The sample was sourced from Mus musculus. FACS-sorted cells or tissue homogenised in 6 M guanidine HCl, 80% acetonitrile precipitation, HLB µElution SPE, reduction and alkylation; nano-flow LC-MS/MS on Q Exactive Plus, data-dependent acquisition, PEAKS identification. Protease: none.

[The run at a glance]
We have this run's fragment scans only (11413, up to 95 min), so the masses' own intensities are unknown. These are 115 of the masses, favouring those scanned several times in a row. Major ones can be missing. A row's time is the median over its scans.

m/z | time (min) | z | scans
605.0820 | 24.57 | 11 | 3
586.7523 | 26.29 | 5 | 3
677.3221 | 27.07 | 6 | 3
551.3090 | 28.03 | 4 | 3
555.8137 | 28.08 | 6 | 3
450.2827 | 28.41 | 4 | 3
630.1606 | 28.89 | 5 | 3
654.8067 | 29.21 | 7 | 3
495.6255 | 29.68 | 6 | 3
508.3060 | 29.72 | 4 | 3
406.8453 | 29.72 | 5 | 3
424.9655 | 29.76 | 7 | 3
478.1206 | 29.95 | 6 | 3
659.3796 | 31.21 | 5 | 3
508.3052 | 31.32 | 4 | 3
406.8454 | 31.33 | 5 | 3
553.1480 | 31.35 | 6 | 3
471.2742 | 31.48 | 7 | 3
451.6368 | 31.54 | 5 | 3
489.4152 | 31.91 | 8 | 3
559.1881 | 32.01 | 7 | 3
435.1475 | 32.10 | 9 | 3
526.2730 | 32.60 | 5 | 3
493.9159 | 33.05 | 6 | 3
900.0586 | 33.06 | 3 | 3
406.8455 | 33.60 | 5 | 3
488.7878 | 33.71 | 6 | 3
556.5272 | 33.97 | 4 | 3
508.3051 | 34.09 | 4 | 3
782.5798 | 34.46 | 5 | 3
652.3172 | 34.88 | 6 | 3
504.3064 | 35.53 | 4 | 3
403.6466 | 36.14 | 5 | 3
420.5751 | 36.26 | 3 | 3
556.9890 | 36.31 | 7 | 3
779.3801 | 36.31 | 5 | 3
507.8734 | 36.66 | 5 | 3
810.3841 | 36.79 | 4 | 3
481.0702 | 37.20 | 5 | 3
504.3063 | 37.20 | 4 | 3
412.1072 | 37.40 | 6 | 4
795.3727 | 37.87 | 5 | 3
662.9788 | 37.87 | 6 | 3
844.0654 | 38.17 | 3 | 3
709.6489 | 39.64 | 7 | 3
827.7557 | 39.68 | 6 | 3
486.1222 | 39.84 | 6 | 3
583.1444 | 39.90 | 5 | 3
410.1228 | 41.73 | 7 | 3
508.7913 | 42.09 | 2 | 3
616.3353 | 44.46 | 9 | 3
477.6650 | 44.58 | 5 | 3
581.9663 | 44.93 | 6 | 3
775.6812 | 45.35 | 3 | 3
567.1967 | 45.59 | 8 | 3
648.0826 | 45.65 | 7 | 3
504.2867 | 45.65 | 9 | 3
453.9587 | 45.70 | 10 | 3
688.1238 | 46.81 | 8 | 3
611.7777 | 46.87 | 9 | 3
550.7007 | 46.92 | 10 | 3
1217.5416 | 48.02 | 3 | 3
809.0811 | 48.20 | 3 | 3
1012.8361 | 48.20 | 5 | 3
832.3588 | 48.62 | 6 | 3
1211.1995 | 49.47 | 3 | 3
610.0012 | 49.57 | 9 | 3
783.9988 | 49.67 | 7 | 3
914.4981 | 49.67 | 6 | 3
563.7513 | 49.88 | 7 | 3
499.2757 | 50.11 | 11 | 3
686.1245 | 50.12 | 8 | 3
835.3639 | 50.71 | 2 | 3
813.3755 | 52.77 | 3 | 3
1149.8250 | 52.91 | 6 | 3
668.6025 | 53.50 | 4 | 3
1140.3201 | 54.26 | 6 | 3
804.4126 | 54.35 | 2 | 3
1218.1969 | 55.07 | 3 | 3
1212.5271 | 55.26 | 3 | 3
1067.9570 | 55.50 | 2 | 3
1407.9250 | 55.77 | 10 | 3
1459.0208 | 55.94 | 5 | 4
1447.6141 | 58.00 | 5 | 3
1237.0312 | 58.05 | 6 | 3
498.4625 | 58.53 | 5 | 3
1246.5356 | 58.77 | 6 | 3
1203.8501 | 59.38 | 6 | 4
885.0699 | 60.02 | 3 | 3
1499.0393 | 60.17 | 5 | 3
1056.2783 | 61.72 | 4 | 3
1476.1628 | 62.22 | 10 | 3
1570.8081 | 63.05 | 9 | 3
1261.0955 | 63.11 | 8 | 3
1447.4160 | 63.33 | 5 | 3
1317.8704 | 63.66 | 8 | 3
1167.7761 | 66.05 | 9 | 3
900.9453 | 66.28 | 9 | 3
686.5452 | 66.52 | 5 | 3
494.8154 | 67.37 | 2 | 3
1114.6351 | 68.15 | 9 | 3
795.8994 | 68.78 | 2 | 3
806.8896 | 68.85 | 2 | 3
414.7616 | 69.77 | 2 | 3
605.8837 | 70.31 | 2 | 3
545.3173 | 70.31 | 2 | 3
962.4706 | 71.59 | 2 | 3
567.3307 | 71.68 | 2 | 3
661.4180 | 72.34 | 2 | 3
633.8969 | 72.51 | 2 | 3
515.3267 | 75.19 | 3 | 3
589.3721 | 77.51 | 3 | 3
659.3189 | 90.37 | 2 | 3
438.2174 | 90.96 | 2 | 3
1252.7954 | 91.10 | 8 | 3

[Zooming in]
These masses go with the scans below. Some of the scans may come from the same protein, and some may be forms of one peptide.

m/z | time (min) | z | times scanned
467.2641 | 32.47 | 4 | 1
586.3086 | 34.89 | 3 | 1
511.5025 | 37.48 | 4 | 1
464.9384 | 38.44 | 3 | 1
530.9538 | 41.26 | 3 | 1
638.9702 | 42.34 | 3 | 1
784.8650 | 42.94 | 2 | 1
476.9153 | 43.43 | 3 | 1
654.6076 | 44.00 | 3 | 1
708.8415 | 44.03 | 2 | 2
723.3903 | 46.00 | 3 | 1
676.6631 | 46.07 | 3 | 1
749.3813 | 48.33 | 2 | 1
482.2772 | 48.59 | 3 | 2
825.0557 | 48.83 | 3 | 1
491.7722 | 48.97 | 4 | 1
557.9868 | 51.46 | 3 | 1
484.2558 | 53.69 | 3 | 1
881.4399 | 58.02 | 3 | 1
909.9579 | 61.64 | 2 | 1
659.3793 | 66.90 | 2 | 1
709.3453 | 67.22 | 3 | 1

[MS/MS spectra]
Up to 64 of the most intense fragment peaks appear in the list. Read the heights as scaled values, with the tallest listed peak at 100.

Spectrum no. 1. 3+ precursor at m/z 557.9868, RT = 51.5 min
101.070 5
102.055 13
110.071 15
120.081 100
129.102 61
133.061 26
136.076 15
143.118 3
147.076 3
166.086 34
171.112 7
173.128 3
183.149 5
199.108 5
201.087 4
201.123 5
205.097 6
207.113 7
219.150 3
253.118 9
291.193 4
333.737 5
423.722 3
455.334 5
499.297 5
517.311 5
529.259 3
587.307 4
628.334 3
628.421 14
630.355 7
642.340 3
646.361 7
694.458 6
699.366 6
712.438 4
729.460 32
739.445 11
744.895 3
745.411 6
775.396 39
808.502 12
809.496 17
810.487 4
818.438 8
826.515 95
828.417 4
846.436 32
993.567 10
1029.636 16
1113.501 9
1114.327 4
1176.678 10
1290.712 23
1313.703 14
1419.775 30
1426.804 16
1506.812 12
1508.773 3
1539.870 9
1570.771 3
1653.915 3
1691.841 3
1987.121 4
Candidate: FGLKAEEAPTLRLIN
Match confidence: 99%
From: Protein disulfide-isomerase A2 (Pdia2, D3Z6P0)
Peak identities: 133.061 [y1]; 729.460 [y6]; 826.515 [y7]; 205.097 [b2]; 517.311 [b5]; 646.361 [b6]; 775.396 [b7]; 846.436 [b8]; 423.722 [b8^2+]; 1426.804 [b13]; 712.438 [y6-17]; 808.502 [y7-18]; 499.297 [b5-18]; 828.417 [b8-18]; 818.438 [a8]; 143.118 [int(GL-28)]; 171.112 [int(GL)]; 199.108 [int(PT)]; 201.087 [int(AE)]; 694.458 [int(PTLRLI)]; 102.055 [Imm-E]; 120.081 [Imm-F]

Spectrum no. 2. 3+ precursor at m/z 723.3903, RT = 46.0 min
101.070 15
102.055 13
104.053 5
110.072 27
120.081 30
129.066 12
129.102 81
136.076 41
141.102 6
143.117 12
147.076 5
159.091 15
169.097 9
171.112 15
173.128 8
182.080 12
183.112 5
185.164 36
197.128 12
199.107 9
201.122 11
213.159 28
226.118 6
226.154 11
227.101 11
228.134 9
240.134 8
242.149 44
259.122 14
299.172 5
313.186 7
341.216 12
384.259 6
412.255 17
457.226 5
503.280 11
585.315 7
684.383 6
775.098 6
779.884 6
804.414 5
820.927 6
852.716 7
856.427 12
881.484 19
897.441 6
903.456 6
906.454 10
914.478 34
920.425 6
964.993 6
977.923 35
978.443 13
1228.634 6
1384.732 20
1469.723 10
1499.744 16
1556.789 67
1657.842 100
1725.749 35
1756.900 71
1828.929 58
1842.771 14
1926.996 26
Candidate: GAIVAVTGDGVNDSPALKKADIG
Match confidence: 90%
From: Potassium-transporting ATPase alpha chain 1 (Atp4a, Q64436) (or a close relative)
Peak identities: 503.280 [y5]; 1228.634 [y12]; 1384.732 [y14]; 1499.744 [y15]; 1556.789 [y16]; 1657.842 [y17]; 1756.900 [y18]; 914.478 [y19^2+]; 1926.996 [y20]; 129.066 [b2]; 242.149 [b3]; 341.216 [b4]; 412.255 [b5]; 171.112 [y2-18]; 101.070 [a2]; 384.259 [a5]

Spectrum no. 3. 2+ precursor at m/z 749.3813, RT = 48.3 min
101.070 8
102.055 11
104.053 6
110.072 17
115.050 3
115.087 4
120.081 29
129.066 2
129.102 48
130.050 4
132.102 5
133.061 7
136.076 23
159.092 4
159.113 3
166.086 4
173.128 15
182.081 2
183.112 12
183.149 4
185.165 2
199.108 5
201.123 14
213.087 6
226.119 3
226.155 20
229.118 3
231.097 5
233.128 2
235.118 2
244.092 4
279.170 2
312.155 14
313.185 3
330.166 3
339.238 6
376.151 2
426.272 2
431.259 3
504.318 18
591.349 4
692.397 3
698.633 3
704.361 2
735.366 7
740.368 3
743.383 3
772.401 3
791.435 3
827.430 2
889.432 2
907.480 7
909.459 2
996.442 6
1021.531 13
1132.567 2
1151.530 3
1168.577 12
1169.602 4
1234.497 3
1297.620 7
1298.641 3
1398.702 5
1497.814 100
Candidate: VTEFNSQTSPKIF
Match confidence: 99%
From: Protein disulfide-isomerase A2 (Pdia2, D3Z6P0)
Peak identities: 166.086 [y1]; 279.170 [y2]; 504.318 [y4]; 591.349 [y5]; 692.397 [y6]; 907.480 [y8]; 1021.531 [y9]; 1398.702 [y12]; 201.123 [b2]; 330.166 [b3]; 183.112 [b2-18]; 312.155 [b3-18]; 173.128 [a2]; 740.368 [parent-18^2+]; 313.185 [int(SPK)]; 339.238 [int(PKI)]; 426.272 [int(SPKI)]; 101.070 [Imm-Q]; 102.055 [Imm-E]; 120.081 [Imm-F]

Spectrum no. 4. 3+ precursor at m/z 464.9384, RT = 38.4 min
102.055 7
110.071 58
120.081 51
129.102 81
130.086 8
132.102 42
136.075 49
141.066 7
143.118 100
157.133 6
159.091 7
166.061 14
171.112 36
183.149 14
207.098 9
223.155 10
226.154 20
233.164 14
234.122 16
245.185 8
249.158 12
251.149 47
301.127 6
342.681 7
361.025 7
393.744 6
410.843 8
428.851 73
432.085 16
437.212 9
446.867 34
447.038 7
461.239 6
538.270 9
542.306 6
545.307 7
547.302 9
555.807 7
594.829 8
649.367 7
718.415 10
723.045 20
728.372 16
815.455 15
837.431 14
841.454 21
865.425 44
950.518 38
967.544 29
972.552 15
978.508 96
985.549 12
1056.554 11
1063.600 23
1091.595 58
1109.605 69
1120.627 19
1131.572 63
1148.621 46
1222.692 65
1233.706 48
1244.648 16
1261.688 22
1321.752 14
Candidate: AVLHGEIKHYLL
Match confidence: 99%
From: Protein disulfide-isomerase A2 (Pdia2, D3Z6P0)
Peak identities: 132.102 [y1]; 245.185 [y2]; 545.307 [y4]; 393.744 [y6^2+]; 972.552 [y8]; 1109.605 [y9]; 1222.692 [y10]; 1321.752 [y11]; 171.112 [b2]; 985.549 [b9]; 1148.621 [b10]; 1261.688 [b11]; 1091.595 [y9-18]; 967.544 [b9-18]; 1131.572 [b10-17]; 143.118 [a2]; 1120.627 [a10]; 1233.706 [a11]; 223.155 [int(LH-28)]; 251.149 [int(LH)]; 301.127 [int(HY)]; 437.212 [int(LHGE)]; 542.306 [int(IKHY)]; 102.055 [Imm-E]; 110.071 [Imm-H]; 136.075 [Imm-Y]

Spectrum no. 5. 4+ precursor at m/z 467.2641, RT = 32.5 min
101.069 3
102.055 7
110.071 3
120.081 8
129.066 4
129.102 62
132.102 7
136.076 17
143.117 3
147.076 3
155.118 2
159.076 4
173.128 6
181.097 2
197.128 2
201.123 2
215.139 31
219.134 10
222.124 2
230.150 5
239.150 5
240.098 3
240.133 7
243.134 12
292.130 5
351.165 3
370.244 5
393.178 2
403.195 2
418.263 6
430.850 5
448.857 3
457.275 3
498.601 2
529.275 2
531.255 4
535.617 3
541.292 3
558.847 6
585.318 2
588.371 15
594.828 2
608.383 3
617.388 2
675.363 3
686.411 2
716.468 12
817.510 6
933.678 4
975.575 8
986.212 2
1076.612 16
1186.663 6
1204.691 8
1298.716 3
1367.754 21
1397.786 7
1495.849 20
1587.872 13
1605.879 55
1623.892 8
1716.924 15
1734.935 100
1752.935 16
Candidate: LEQKYQTSATKGLKASL
Match confidence: 99%
From: Potassium-transporting ATPase alpha chain 1 (Atp4a, Q64436)
Peak identities: 132.102 [y1]; 219.134 [y2]; 418.263 [y4]; 588.371 [y6]; 716.468 [y7]; 817.510 [y8]; 975.575 [y10]; 1076.612 [y11]; 1204.691 [y12]; 1367.754 [y13]; 1495.849 [y14]; 1623.892 [y15]; 1752.935 [y16]; 243.134 [b2]; 1734.935 [b16]; 201.123 [y2-18]; 1186.663 [y12-18]; 675.363 [y13-18^2+]; 1605.879 [y15-18]; 1716.924 [b16-18]; 215.139 [a2]; 159.076 [int(SA)]; 230.150 [int(TK)]; 292.130 [int(YQ)]; 370.244 [int(GLKA)]; 393.178 [int(YQT)]; 101.069 [Imm-Q]; 102.055 [Imm-E]; 136.076 [Imm-Y]

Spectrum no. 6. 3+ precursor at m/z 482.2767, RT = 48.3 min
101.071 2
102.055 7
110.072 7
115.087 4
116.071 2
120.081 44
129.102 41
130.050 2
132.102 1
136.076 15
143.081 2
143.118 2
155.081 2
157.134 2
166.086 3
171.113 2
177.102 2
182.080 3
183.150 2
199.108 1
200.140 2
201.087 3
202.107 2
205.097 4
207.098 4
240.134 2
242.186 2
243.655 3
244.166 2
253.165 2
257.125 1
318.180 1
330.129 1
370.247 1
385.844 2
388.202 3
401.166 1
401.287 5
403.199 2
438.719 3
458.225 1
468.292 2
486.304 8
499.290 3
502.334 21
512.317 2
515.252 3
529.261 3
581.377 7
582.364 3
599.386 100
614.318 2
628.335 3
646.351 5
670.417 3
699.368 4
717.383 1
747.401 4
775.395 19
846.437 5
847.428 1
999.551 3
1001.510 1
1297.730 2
Against scan 1, this peptide measures about 227.13 Da lighter. Recurring here: that scan's b2, b6, b7 and b8. Shifted by that mass: scan 1's y6 to 502.334 (y4 here), y7 to 599.386 (y5 here).
Candidate: FGLKAEEAPTLRL
Match confidence: 99%
From: Protein disulfide-isomerase A2 (Pdia2, D3Z6P0)
Peak identities: 132.102 [y1]; 401.287 [y3]; 502.334 [y4]; 599.386 [y5]; 670.417 [y6]; 999.551 [y9]; 1297.730 [y12]; 205.097 [b2]; 318.180 [b3]; 646.351 [b6]; 775.395 [b7]; 388.202 [b7^2+]; 846.437 [b8]; 581.377 [y5-18]; 582.364 [y5-17]; 628.335 [b6-18]; 177.102 [a2]; 747.401 [a7]; 143.118 [int(GL-28)]; 171.113 [int(GL)]; 199.108 [int(PT)]; 200.140 [int(KA)]; 201.087 [int(AE)]; 242.186 [int(LK)]; 330.129 [int(AEE)]; 370.247 [int(GLKA)]; 401.166 [int(AEEA)]; 458.225 [int(KAEE)]; 468.292 [int(PTLR)]; 102.055 [Imm-E]; 120.081 [Imm-F]

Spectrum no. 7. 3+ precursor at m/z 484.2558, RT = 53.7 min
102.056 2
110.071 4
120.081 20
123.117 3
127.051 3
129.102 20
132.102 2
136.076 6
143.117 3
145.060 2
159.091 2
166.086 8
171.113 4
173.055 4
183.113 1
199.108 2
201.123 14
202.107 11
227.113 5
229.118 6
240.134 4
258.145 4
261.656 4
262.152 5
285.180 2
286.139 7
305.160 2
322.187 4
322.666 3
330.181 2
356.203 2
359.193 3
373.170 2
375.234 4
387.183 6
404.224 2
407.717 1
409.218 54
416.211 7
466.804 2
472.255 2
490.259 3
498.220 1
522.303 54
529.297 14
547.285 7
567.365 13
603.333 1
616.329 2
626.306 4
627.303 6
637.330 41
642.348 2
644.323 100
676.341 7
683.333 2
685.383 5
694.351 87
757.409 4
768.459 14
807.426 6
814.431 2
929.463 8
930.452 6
Candidate: KETGLDLGDLSRF
Match confidence: 99%
From: Protein disulfide-isomerase A2 (Pdia2, D3Z6P0)
Peak identities: 166.086 [y1]; 322.187 [y2]; 409.218 [y3]; 522.303 [y4]; 261.656 [y4^2+]; 637.330 [y5]; 694.351 [y6]; 404.224 [y7^2+]; 258.145 [b2]; 359.193 [b3]; 416.211 [b4]; 529.297 [b5]; 644.323 [b6]; 322.666 [b6^2+]; 757.409 [b7]; 814.431 [b8]; 407.717 [b8^2+]; 929.463 [b9]; 305.160 [y2-17]; 676.341 [y6-18]; 240.134 [b2-18]; 627.303 [b6-17]; 616.329 [a6]; 143.117 [int(GL-28)]; 145.060 [int(GD-28)]; 171.113 [int(GL)]; 173.055 [int(GD)]; 183.113 [int(LS-18)]; 201.123 [int(LS)]; 229.118 [int(LD)]; 286.139 [int(GLD)]; 373.170 [int(GDLS)]; 102.056 [Imm-E]; 120.081 [Imm-F]

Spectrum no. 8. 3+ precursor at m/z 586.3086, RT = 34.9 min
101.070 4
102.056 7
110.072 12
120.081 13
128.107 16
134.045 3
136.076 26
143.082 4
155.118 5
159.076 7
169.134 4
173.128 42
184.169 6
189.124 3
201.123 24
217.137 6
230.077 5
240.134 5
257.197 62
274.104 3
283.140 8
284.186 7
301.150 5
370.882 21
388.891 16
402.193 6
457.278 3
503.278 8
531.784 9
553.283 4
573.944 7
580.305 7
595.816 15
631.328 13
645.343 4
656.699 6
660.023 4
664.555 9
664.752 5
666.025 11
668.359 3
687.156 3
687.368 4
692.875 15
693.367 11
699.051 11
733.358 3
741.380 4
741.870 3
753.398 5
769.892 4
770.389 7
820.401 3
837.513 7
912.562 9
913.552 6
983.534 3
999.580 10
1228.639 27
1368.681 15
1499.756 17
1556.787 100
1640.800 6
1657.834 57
Relative to scan 2, the neutral mass is about 411.25 Da lighter. Recurring here: that scan's y5, y12, y15, y16 and y17.
Candidate: VTGDGVNDSPALKKADIG
Match confidence: 99%
From: Potassium-transporting ATPase alpha chain 1 (Atp4a, Q64436) (or a close relative)
Peak identities: 189.124 [y2]; 503.278 [y5]; 912.562 [y9]; 999.580 [y10]; 1228.639 [y12]; 692.875 [y14^2+]; 1499.756 [y15]; 1556.787 [y16]; 1657.834 [y17]; 553.283 [y17^3+]; 201.123 [b2]; 741.380 [y15-18^2+]; 741.870 [y15-17^2+]; 769.892 [y16-18^2+]; 770.389 [y16-17^2+]; 1640.800 [y17-17]; 240.134 [b3-18]; 173.128 [a2]; 580.305 [parent-18^3+]; 159.076 [int(TG)]; 230.077 [int(ND)]; 257.197 [int(KK)]; 274.104 [int(TGD)]

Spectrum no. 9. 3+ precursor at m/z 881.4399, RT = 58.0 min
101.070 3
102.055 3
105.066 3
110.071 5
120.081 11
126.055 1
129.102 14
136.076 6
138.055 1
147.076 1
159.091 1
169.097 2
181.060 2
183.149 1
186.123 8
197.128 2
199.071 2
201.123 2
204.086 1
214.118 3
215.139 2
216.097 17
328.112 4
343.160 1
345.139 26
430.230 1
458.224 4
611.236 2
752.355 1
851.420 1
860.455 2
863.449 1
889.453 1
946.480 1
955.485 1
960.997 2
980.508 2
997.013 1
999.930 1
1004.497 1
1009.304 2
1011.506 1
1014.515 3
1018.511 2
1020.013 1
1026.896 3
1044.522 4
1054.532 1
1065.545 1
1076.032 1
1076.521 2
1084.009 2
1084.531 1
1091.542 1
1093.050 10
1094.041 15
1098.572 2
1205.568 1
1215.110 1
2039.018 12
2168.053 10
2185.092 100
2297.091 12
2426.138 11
Candidate: SQEIPPDWDQGPVKTLVSKNFEQ
Match confidence: 90%
From: Protein disulfide-isomerase A2 (Pdia2, D3Z6P0)
Peak identities: 147.076 [y1]; 752.355 [y6]; 851.420 [y7]; 1065.545 [y9]; 1044.522 [y18^2+]; 2185.092 [y19]; 1093.050 [y19^2+]; 216.097 [b2]; 345.139 [b3]; 458.224 [b4]; 2168.053 [y19-17]; 1084.531 [y19-17^2+]; 199.071 [b2-17]; 328.112 [b3-17]; 430.230 [a4]; 197.128 [int(PV)]; 215.139 [int(TL)]; 101.070 [Imm-Q]; 102.055 [Imm-E]; 120.081 [Imm-F]; 159.091 [Imm-W]

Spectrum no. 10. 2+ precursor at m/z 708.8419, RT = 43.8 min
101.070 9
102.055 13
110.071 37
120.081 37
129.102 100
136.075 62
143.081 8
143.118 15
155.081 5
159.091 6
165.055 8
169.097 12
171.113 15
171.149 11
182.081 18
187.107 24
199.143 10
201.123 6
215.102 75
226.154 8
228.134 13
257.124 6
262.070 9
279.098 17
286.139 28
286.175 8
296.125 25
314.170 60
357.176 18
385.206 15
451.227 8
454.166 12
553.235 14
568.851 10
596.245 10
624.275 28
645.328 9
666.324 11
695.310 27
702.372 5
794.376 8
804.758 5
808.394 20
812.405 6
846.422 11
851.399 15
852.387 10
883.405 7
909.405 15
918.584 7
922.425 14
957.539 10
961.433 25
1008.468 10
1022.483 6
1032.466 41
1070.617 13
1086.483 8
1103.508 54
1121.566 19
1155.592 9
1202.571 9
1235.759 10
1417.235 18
Candidate: VDVAADNSHVLNY
Match confidence: 99%
From: Protein disulfide-isomerase A2 (Pdia2, D3Z6P0)
Peak identities: 182.081 [y1]; 296.125 [y2]; 645.328 [y5]; 846.422 [y7]; 961.433 [y8]; 1032.466 [y9]; 1103.508 [y10]; 1202.571 [y11]; 215.102 [b2]; 314.170 [b3]; 385.206 [b4]; 909.405 [b9]; 1008.468 [b10]; 1121.566 [b11]; 279.098 [y2-17]; 1086.483 [y10-17]; 187.107 [a2]; 286.175 [a3]; 143.081 [int(AA)]; 143.118 [int(VA-28)]; 171.113 [int(VA)]; 228.134 [int(LN)]; 286.139 [int(DVA)]; 357.176 [int(DVAA)]; 454.166 [int(DNSH)]; 110.071 [Imm-H]; 136.075 [Imm-Y]

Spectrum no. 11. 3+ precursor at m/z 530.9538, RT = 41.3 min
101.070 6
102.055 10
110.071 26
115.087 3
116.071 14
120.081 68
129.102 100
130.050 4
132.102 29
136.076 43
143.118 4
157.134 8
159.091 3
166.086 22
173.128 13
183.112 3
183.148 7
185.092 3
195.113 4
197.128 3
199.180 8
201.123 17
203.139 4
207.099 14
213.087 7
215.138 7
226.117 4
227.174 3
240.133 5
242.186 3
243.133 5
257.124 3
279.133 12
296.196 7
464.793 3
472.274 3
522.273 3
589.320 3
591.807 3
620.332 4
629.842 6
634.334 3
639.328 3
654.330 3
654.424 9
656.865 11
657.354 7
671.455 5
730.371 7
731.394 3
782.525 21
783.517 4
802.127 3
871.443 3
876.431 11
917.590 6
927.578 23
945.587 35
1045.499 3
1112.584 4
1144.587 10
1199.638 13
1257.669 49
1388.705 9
Candidate: no reliable match

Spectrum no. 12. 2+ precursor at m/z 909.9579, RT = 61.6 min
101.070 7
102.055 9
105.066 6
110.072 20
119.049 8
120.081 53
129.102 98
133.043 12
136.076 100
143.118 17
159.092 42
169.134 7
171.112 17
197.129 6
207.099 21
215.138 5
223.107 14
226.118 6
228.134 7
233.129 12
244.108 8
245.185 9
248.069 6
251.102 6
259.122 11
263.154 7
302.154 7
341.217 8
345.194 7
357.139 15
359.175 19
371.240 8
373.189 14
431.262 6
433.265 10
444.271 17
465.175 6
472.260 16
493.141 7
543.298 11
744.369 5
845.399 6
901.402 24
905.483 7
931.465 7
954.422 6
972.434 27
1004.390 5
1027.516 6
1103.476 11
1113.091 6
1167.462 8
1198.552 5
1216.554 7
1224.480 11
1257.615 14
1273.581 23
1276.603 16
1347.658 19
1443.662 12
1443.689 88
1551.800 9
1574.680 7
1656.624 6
Candidate: VAMGIAGSDAAKNAADMIL
Match confidence: 90%
From: Potassium-transporting ATPase alpha chain 1 (Atp4a, Q64436)
Peak identities: 245.185 [y2]; 1276.603 [y13]; 1347.658 [y14]; 171.112 [b2]; 302.154 [b3]; 359.175 [b4]; 472.260 [b5]; 543.298 [b6]; 1257.615 [b14]; 1443.689 [b16]; 143.118 [a2]; 373.189 [int(AMGI)]

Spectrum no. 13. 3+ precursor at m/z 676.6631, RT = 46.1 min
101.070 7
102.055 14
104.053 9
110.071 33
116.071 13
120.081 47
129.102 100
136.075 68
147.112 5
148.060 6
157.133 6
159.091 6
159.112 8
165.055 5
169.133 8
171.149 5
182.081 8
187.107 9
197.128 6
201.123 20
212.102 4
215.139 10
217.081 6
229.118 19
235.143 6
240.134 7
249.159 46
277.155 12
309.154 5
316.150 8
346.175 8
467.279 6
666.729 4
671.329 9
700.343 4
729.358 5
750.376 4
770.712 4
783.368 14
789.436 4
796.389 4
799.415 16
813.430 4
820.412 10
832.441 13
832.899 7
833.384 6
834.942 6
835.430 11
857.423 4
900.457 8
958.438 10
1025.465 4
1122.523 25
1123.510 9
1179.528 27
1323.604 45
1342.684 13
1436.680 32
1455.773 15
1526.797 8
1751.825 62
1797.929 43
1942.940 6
Candidate: LYSVELGSGPGGDMTAKMSK
Match confidence: 90%
From: Potassium-transporting ATPase alpha chain 1 (Atp4a, Q64436)
Peak identities: 147.112 [y1]; 1025.465 [y10]; 1122.523 [y11]; 1323.604 [y14]; 1436.680 [y15]; 783.368 [y16^2+]; 832.899 [y17^2+]; 1751.825 [y18]; 277.155 [b2]; 129.102 [y1-18]; 346.175 [b3-18]; 249.159 [a2]; 212.102 [int(GPG)]; 316.150 [int(SVE)]; 102.055 [Imm-E]; 104.053 [Imm-M]; 136.075 [Imm-Y]

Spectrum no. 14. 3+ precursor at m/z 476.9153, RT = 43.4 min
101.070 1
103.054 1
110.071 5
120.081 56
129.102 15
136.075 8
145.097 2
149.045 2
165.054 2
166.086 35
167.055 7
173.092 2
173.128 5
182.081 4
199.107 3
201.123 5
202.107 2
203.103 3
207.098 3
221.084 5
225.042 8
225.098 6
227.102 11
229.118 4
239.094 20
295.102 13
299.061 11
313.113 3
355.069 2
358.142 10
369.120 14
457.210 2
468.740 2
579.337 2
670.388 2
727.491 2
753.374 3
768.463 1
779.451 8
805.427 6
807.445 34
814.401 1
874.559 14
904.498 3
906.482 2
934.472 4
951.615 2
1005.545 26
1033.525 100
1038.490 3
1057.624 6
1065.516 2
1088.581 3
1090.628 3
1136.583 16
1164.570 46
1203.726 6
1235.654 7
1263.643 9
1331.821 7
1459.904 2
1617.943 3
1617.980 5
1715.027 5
Candidate: VEALRTHPEMVF
Match confidence: 99%
From: Potassium-transporting ATPase alpha chain 1 (Atp4a, Q64436)
Peak identities: 166.086 [y1]; 229.118 [b2]; 670.388 [b6]; 807.445 [b7]; 904.498 [b8]; 1164.570 [b10]; 1263.643 [b11]; 201.123 [a2]; 779.451 [a7]; 1136.583 [a10]; 1235.654 [a11]; 199.107 [int(PE-28)]; 227.102 [int(PE)]; 358.142 [int(PEM)]; 457.210 [int(PEMV)]; 110.071 [Imm-H]; 120.081 [Imm-F]

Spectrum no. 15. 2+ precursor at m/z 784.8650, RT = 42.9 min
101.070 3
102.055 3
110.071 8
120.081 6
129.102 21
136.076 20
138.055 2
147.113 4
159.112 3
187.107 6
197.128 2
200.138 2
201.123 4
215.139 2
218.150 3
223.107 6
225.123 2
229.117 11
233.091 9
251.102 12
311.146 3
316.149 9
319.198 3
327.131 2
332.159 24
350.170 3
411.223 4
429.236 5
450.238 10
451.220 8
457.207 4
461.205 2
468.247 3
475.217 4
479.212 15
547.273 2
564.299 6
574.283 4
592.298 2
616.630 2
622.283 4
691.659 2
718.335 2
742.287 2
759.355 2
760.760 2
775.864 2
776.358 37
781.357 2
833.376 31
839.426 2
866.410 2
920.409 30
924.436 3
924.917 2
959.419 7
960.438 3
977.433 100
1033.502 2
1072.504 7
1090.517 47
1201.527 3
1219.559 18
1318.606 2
Candidate: YSVELGSGPGGDMTAK
Match confidence: 99%
From: Potassium-transporting ATPase alpha chain 1 (Atp4a, Q64436)
Peak identities: 147.113 [y1]; 218.150 [y2]; 319.198 [y3]; 450.238 [y4]; 622.283 [y6]; 776.358 [y8]; 833.376 [y9]; 920.409 [y10]; 977.433 [y11]; 1090.517 [y12]; 1219.559 [y13]; 251.102 [b2]; 350.170 [b3]; 479.212 [b4]; 592.298 [b5]; 129.102 [y1-18]; 200.138 [y2-18]; 201.123 [y2-17]; 959.419 [y11-18]; 1072.504 [y12-18]; 233.091 [b2-18]; 332.159 [b3-18]; 461.205 [b4-18]; 574.283 [b5-18]; 718.335 [b7-18]; 223.107 [a2]; 451.220 [a4]; 564.299 [a5]; 775.864 [parent-18^2+]; 159.112 [int(SV-28)]; 187.107 [int(SV)]; 229.117 [int(VE)]; 316.149 [int(SVE)]; 327.131 [int(PGGD)]; 429.236 [int(SVEL)]; 102.055 [Imm-E]; 136.076 [Imm-Y]

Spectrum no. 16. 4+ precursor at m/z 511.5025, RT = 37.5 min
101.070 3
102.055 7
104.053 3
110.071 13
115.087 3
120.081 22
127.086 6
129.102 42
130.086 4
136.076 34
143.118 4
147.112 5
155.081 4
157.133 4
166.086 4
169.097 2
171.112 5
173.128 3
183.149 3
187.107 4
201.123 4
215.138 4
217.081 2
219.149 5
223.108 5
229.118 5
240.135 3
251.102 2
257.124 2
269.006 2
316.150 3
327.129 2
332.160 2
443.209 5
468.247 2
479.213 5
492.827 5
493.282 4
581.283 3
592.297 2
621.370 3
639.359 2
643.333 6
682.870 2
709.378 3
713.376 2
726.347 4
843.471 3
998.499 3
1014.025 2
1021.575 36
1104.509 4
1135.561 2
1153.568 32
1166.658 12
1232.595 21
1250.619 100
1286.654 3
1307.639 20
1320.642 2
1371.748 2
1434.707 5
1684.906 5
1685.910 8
Against scan 15, the neutral mass is about 474.27 Da heavier. The peaks in common include that scan's b2, b4, b5 and y1. Shifted by that mass: scan 15's y8 to 1250.619 (y12 here), y9 to 1307.639 (y13 here).
Candidate: YSVELGSGPGGDMTAKMSKK
Match confidence: 90%
From: Potassium-transporting ATPase alpha chain 1 (Atp4a, Q64436)
Peak identities: 147.112 [y1]; 493.282 [y4]; 621.370 [y5]; 1153.568 [y11]; 1250.619 [y12]; 1307.639 [y13]; 726.347 [y15^2+]; 251.102 [b2]; 479.213 [b4]; 592.297 [b5]; 129.102 [y1-18]; 130.086 [y1-17]; 1135.561 [y11-18]; 332.160 [b3-18]; 223.108 [a2]; 127.086 [int(GP-28)]; 143.118 [int(LG-28)]; 155.081 [int(GP)]; 169.097 [int(SV-18)]; 171.112 [int(LG)]; 187.107 [int(SV)]; 201.123 [int(VE-28)]; 229.118 [int(VE)]; 316.150 [int(SVE)]; 327.129 [int(PGGD)]; 102.055 [Imm-E]; 104.053 [Imm-M]; 136.076 [Imm-Y]

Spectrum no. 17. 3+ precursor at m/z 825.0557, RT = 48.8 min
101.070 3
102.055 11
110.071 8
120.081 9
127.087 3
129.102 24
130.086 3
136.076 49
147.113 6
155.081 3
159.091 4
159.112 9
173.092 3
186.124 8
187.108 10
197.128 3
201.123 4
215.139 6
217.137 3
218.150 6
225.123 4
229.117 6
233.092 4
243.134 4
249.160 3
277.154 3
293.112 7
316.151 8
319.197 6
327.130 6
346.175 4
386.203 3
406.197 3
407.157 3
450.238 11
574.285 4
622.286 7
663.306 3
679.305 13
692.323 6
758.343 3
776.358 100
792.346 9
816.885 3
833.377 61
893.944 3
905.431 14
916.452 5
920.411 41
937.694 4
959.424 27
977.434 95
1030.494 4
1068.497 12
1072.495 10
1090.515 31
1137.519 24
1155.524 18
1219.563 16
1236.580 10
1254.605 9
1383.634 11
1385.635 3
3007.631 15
Compared with scan 15, the neutral mass is about 904.43 Da heavier. Recurring here: that scan's y4, y6, y8, y9, y10, y11, y12 and y13. Shifted by that mass: scan 15's b2 to 1155.524 (b10 here), b3 to 1254.605 (b11 here), b4 to 1383.634 (b12 here).
Candidate: GKAENYELYSVELGSGPGGDMTAK
Match confidence: 99%
From: Potassium-transporting ATPase alpha chain 1 (Atp4a, Q64436)
Peak identities: 147.113 [y1]; 218.150 [y2]; 319.197 [y3]; 450.238 [y4]; 622.286 [y6]; 679.305 [y7]; 776.358 [y8]; 833.377 [y9]; 920.411 [y10]; 977.434 [y11]; 1090.515 [y12]; 1219.563 [y13]; 186.124 [b2]; 386.203 [b4]; 663.306 [b6]; 792.346 [b7]; 905.431 [b8]; 1068.497 [b9]; 1155.524 [b10]; 1254.605 [b11]; 1383.634 [b12]; 692.323 [b12^2+]; 129.102 [y1-18]; 130.086 [y1-17]; 201.123 [y2-17]; 758.343 [y8-18]; 959.424 [y11-18]; 1072.495 [y12-18]; 120.081 [b3-18^2+]; 1137.519 [b10-18]; 1236.580 [b11-18]; 127.087 [int(GP-28)]; 155.081 [int(GP)]; 159.112 [int(SV-28)]; 173.092 [int(TA)]; 187.108 [int(SV)]; 215.139 [int(EL-28)]; 225.123 [int(EL-18)]; 229.117 [int(VE)]; 243.134 [int(EL)]; 249.160 [int(LY-28)]; 277.154 [int(LY)]; 293.112 [int(YE)]; 316.151 [int(SVE)]; 327.130 [int(PGGD)]; 406.197 [int(YEL)]; 407.157 [int(ENY)]; 102.055 [Imm-E]; 136.076 [Imm-Y]

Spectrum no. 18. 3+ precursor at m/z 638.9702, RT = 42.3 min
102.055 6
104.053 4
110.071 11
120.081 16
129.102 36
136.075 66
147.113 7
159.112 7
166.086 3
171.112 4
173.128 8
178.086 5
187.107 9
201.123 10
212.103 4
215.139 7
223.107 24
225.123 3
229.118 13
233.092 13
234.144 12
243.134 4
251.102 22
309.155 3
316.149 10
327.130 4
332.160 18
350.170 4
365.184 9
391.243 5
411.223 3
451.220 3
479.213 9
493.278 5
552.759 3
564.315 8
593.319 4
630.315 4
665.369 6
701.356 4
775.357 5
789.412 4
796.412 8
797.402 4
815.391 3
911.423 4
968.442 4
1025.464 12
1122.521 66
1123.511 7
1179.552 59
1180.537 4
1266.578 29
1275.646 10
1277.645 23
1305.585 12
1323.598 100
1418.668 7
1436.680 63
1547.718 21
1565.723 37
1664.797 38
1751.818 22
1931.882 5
Against scan 13, this peptide measures about 113.08 Da lighter. Shared peaks include scan 13's y1, y10, y11, y14, y15 and y18.
Candidate: YSVELGSGPGGDMTAKMSK
Match confidence: 99%
From: Potassium-transporting ATPase alpha chain 1 (Atp4a, Q64436)
Peak identities: 147.113 [y1]; 234.144 [y2]; 365.184 [y3]; 493.278 [y4]; 564.315 [y5]; 665.369 [y6]; 796.412 [y7]; 911.423 [y8]; 968.442 [y9]; 1025.464 [y10]; 1122.521 [y11]; 1179.552 [y12]; 1266.578 [y13]; 1323.598 [y14]; 1436.680 [y15]; 1565.723 [y16]; 1664.797 [y17]; 1751.818 [y18]; 251.102 [b2]; 350.170 [b3]; 479.213 [b4]; 129.102 [y1-18]; 552.759 [y11-18^2+]; 1305.585 [y14-18]; 1418.668 [y15-18]; 1547.718 [y16-18]; 233.092 [b2-18]; 332.160 [b3-18]; 775.357 [b8-18]; 223.107 [a2]; 451.220 [a4]; 159.112 [int(SV-28)]; 171.112 [int(LG)]; 187.107 [int(SV)]; 201.123 [int(VE-28)]; 212.103 [int(GPG)]; 215.139 [int(EL-28)]; 225.123 [int(EL-18)]; 229.118 [int(VE)]; 243.134 [int(EL)]; 316.149 [int(SVE)]; 327.130 [int(PGGD)]; 102.055 [Imm-E]; 104.053 [Imm-M]; 136.075 [Imm-Y]

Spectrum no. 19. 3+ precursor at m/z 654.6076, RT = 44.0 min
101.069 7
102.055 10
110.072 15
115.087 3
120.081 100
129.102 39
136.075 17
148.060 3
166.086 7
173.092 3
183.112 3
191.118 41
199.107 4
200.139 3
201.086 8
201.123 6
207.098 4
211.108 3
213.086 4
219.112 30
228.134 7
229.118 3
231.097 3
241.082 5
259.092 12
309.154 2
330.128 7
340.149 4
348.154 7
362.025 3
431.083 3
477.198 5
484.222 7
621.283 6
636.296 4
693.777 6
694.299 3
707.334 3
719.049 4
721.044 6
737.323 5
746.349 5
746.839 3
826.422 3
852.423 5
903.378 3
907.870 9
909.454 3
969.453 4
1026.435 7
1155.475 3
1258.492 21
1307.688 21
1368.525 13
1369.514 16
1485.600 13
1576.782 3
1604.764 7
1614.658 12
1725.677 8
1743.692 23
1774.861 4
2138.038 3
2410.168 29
Candidate: AFEEEEFHEVQEYFE
Match confidence: 65%
Other contenders: another sequence or form, probability 35%
From: Titin (Ttn, A2ASS6), if the peptide is right
Peak identities: 148.060 [y1]; 1485.600 [y11]; 1614.658 [y12]; 1743.692 [y13]; 219.112 [b2]; 348.154 [b3]; 477.198 [b4]; 907.870 [b14^2+]; 1725.677 [y13-18]; 191.118 [a2]; 200.139 [int(VQ-28)]; 201.123 [int(EV-28)]; 211.108 [int(EV-18)]; 228.134 [int(VQ)]; 229.118 [int(EV)]; 231.097 [int(EE-28)]; 241.082 [int(EE-18)]; 259.092 [int(EE)]; 101.069 [Imm-Q]; 102.055 [Imm-E]; 110.072 [Imm-H]; 120.081 [Imm-F]; 136.075 [Imm-Y]

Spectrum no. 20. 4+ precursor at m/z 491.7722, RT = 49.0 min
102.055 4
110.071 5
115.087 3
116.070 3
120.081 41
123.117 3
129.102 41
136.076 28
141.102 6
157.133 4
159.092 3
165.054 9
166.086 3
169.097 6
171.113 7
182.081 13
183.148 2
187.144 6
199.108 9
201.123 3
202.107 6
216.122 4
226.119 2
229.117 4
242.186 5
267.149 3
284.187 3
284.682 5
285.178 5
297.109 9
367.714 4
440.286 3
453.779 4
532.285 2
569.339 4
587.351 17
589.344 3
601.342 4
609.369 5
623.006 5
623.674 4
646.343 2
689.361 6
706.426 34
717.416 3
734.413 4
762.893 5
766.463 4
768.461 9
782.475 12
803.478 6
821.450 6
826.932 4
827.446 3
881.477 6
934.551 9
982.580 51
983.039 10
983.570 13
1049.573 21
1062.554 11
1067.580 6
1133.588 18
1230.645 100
Candidate: PTLKFFPAGPDRKVIDY
Match confidence: 99%
From: Protein disulfide-isomerase A2 (Pdia2, D3Z6P0)
Peak identities: 182.081 [y1]; 297.109 [y2]; 1062.554 [y9]; 1133.588 [y10]; 1230.645 [y11]; 689.361 [y12^2+]; 762.893 [y13^2+]; 826.932 [y14^2+]; 623.006 [y16^3+]; 199.108 [b2]; 440.286 [b4]; 587.351 [b5]; 734.413 [b6]; 367.714 [b6^2+]; 569.339 [b5-18]; 285.178 [b5-18^2+]; 171.113 [a2]; 706.426 [a6]; 141.102 [int(PA-28)]; 169.097 [int(PA)]; 201.123 [int(ID-28)]; 226.119 [int(PAG)]; 229.117 [int(ID)]; 242.186 [int(LK)]; 120.081 [Imm-F]; 136.076 [Imm-Y]

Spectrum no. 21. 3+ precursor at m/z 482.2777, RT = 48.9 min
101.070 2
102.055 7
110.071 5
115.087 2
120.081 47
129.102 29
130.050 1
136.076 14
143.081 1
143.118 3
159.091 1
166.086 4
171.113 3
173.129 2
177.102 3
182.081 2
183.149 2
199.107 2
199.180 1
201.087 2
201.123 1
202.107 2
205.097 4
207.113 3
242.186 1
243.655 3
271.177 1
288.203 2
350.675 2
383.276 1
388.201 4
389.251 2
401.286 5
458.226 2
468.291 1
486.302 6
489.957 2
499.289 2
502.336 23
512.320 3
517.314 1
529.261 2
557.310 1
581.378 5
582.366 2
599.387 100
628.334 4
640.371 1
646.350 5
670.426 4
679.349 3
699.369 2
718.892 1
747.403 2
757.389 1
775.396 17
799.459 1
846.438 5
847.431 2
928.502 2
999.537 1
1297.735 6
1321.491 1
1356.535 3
Same precursor as scan 6. Recurring here: scan 6's b7^2+, b8, y3, y4, y5, y6, y9 and y12.
Candidate: FGLKAEEAPTLRL
Match confidence: 99%
From: Protein disulfide-isomerase A2 (Pdia2, D3Z6P0)
Peak identities: 288.203 [y2]; 401.286 [y3]; 502.336 [y4]; 599.387 [y5]; 670.426 [y6]; 799.459 [y7]; 928.502 [y8]; 999.537 [y9]; 1297.735 [y12]; 205.097 [b2]; 517.314 [b5]; 646.350 [b6]; 775.396 [b7]; 388.201 [b7^2+]; 846.438 [b8]; 271.177 [y2-17]; 383.276 [y3-18]; 581.378 [y5-18]; 582.366 [y5-17]; 640.371 [y12-18^2+]; 628.334 [b6-18]; 757.389 [b7-18]; 177.102 [a2]; 747.403 [a7]; 143.118 [int(GL-28)]; 171.113 [int(GL)]; 199.107 [int(PT)]; 201.087 [int(AE)]; 242.186 [int(LK)]; 458.226 [int(KAEE)]; 468.291 [int(PTLR)]; 102.055 [Imm-E]; 120.081 [Imm-F]

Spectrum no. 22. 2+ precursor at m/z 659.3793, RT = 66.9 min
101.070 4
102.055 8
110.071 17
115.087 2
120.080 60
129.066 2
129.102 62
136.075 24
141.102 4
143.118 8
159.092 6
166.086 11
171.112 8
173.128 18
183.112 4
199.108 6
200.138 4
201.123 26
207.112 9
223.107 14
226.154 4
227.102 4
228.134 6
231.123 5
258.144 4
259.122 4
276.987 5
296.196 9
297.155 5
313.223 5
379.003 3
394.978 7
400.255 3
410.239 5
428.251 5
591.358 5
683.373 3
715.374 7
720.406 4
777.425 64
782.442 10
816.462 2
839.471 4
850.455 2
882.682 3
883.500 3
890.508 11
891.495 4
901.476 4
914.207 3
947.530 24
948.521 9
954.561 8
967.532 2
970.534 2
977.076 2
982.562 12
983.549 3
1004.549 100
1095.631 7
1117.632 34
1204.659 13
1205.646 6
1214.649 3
Candidate: LSLGGLGERVLGF
Match confidence: 99%
From: Potassium-transporting ATPase alpha chain 1 (Atp4a, Q64436)
Peak identities: 166.086 [y1]; 223.107 [y2]; 591.358 [y5]; 720.406 [y6]; 777.425 [y7]; 890.508 [y8]; 947.530 [y9]; 1004.549 [y10]; 1117.632 [y11]; 1204.659 [y12]; 201.123 [b2]; 428.251 [b5]; 883.500 [b9]; 982.562 [b10]; 183.112 [b2-18]; 296.196 [b3-18]; 410.239 [b5-18]; 173.128 [a2]; 400.255 [a5]; 143.118 [int(LG-28)]; 171.112 [int(LG)]; 228.134 [int(LGG)]; 258.144 [int(SLG)]; 102.055 [Imm-E]; 120.080 [Imm-F]

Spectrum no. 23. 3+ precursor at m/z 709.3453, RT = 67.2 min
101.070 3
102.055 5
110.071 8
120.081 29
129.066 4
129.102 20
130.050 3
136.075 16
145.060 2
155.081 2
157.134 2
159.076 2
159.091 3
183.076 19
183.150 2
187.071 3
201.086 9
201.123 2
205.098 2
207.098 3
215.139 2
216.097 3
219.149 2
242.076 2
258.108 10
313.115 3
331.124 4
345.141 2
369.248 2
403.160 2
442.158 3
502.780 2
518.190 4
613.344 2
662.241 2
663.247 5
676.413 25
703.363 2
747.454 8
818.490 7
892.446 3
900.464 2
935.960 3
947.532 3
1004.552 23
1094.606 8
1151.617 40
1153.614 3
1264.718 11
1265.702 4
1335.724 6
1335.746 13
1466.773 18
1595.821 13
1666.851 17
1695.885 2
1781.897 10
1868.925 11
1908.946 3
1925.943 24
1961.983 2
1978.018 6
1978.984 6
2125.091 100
Candidate: (ac)-SAGSDAEMAIFGEAAPYLRK
Match confidence: 99%
From: Myosin-8 (Myh8, P13542)
Peak identities: 676.413 [y5]; 747.454 [y6]; 818.490 [y7]; 947.532 [y8]; 1004.552 [y9]; 502.780 [y9^2+]; 1151.617 [y10]; 1264.718 [y11]; 1335.746 [y12]; 1466.773 [y13]; 1595.821 [y14]; 1666.851 [y15]; 1781.897 [y16]; 1868.925 [y17]; 1925.943 [y18]; 130.050 [b1]; 201.086 [b2]; 258.108 [b3]; 345.141 [b4]; 129.102 [y1-18]; 1908.946 [y18-17]; 1978.984 [y19-18]; 183.076 [b2-18]; 442.158 [b5-18]; 102.055 [a1]; 101.070 [int(AG-28)]; 129.066 [int(AG)]; 145.060 [int(GS)]; 159.076 [int(DA-28)]; 187.071 [int(DA)]; 205.098 [int(FG)]; 216.097 [int(AGS)]; 331.124 [int(AGSD)]; 120.081 [Imm-F]; 136.075 [Imm-Y]

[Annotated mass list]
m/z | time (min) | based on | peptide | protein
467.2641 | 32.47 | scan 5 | LEQKYQTSATKGLKASL | Atp4a
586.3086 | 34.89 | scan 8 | VTGDGVNDSPALKKADIG | Atp4a (or a close relative)
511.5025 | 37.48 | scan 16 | YSVELGSGPGGDMTAKMSKK | Atp4a
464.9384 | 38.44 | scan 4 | AVLHGEIKHYLL | Pdia2
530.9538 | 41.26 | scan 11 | unknown | -
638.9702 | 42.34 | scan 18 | YSVELGSGPGGDMTAKMSK | Atp4a
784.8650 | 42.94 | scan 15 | YSVELGSGPGGDMTAK | Atp4a
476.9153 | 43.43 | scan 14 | VEALRTHPEMVF | Atp4a
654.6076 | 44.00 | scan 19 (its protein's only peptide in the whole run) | AFEEEEFHEVQEYFE (uncertain) | Ttn, if the peptide is right (rests on one peptide)
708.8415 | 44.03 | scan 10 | VDVAADNSHVLNY | Pdia2
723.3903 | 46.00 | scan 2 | GAIVAVTGDGVNDSPALKKADIG | Atp4a (or a close relative)
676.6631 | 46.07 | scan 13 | LYSVELGSGPGGDMTAKMSK | Atp4a
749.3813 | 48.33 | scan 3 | VTEFNSQTSPKIF | Pdia2
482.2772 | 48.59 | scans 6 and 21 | FGLKAEEAPTLRL | Pdia2
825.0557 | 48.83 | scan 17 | GKAENYELYSVELGSGPGGDMTAK | Atp4a
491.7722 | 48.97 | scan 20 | PTLKFFPAGPDRKVIDY | Pdia2
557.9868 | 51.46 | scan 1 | FGLKAEEAPTLRLIN | Pdia2
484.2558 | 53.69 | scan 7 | KETGLDLGDLSRF | Pdia2
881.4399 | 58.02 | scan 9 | SQEIPPDWDQGPVKTLVSKNFEQ | Pdia2
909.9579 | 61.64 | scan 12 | VAMGIAGSDAAKNAADMIL | Atp4a
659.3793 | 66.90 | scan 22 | LSLGGLGERVLGF | Atp4a
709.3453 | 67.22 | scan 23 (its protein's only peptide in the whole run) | (ac)-SAGSDAEMAIFGEAAPYLRK | Myh8 (rests on one peptide)

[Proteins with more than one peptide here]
- Scans 1, 3, 4, 6, 7, 9, 10, 20 and 21: 8 peptides of Protein disulfide-isomerase A2 (Pdia2, D3Z6P0). These scans cover residues 241-253, 262-274, 316-343, 369-403 and 465-481 of its 527 residues.
- Scans 2, 5, 8, 12, 13, 14, 15, 16, 17, 18 and 22: 11 peptides of Potassium-transporting ATPase alpha chain 1 (Atp4a, Q64436). These scans cover residues 2-29, 61-77, 553-565, 689-700 and 719-760 of its 1034 residues. 2 of the peptides could also come from a close relative.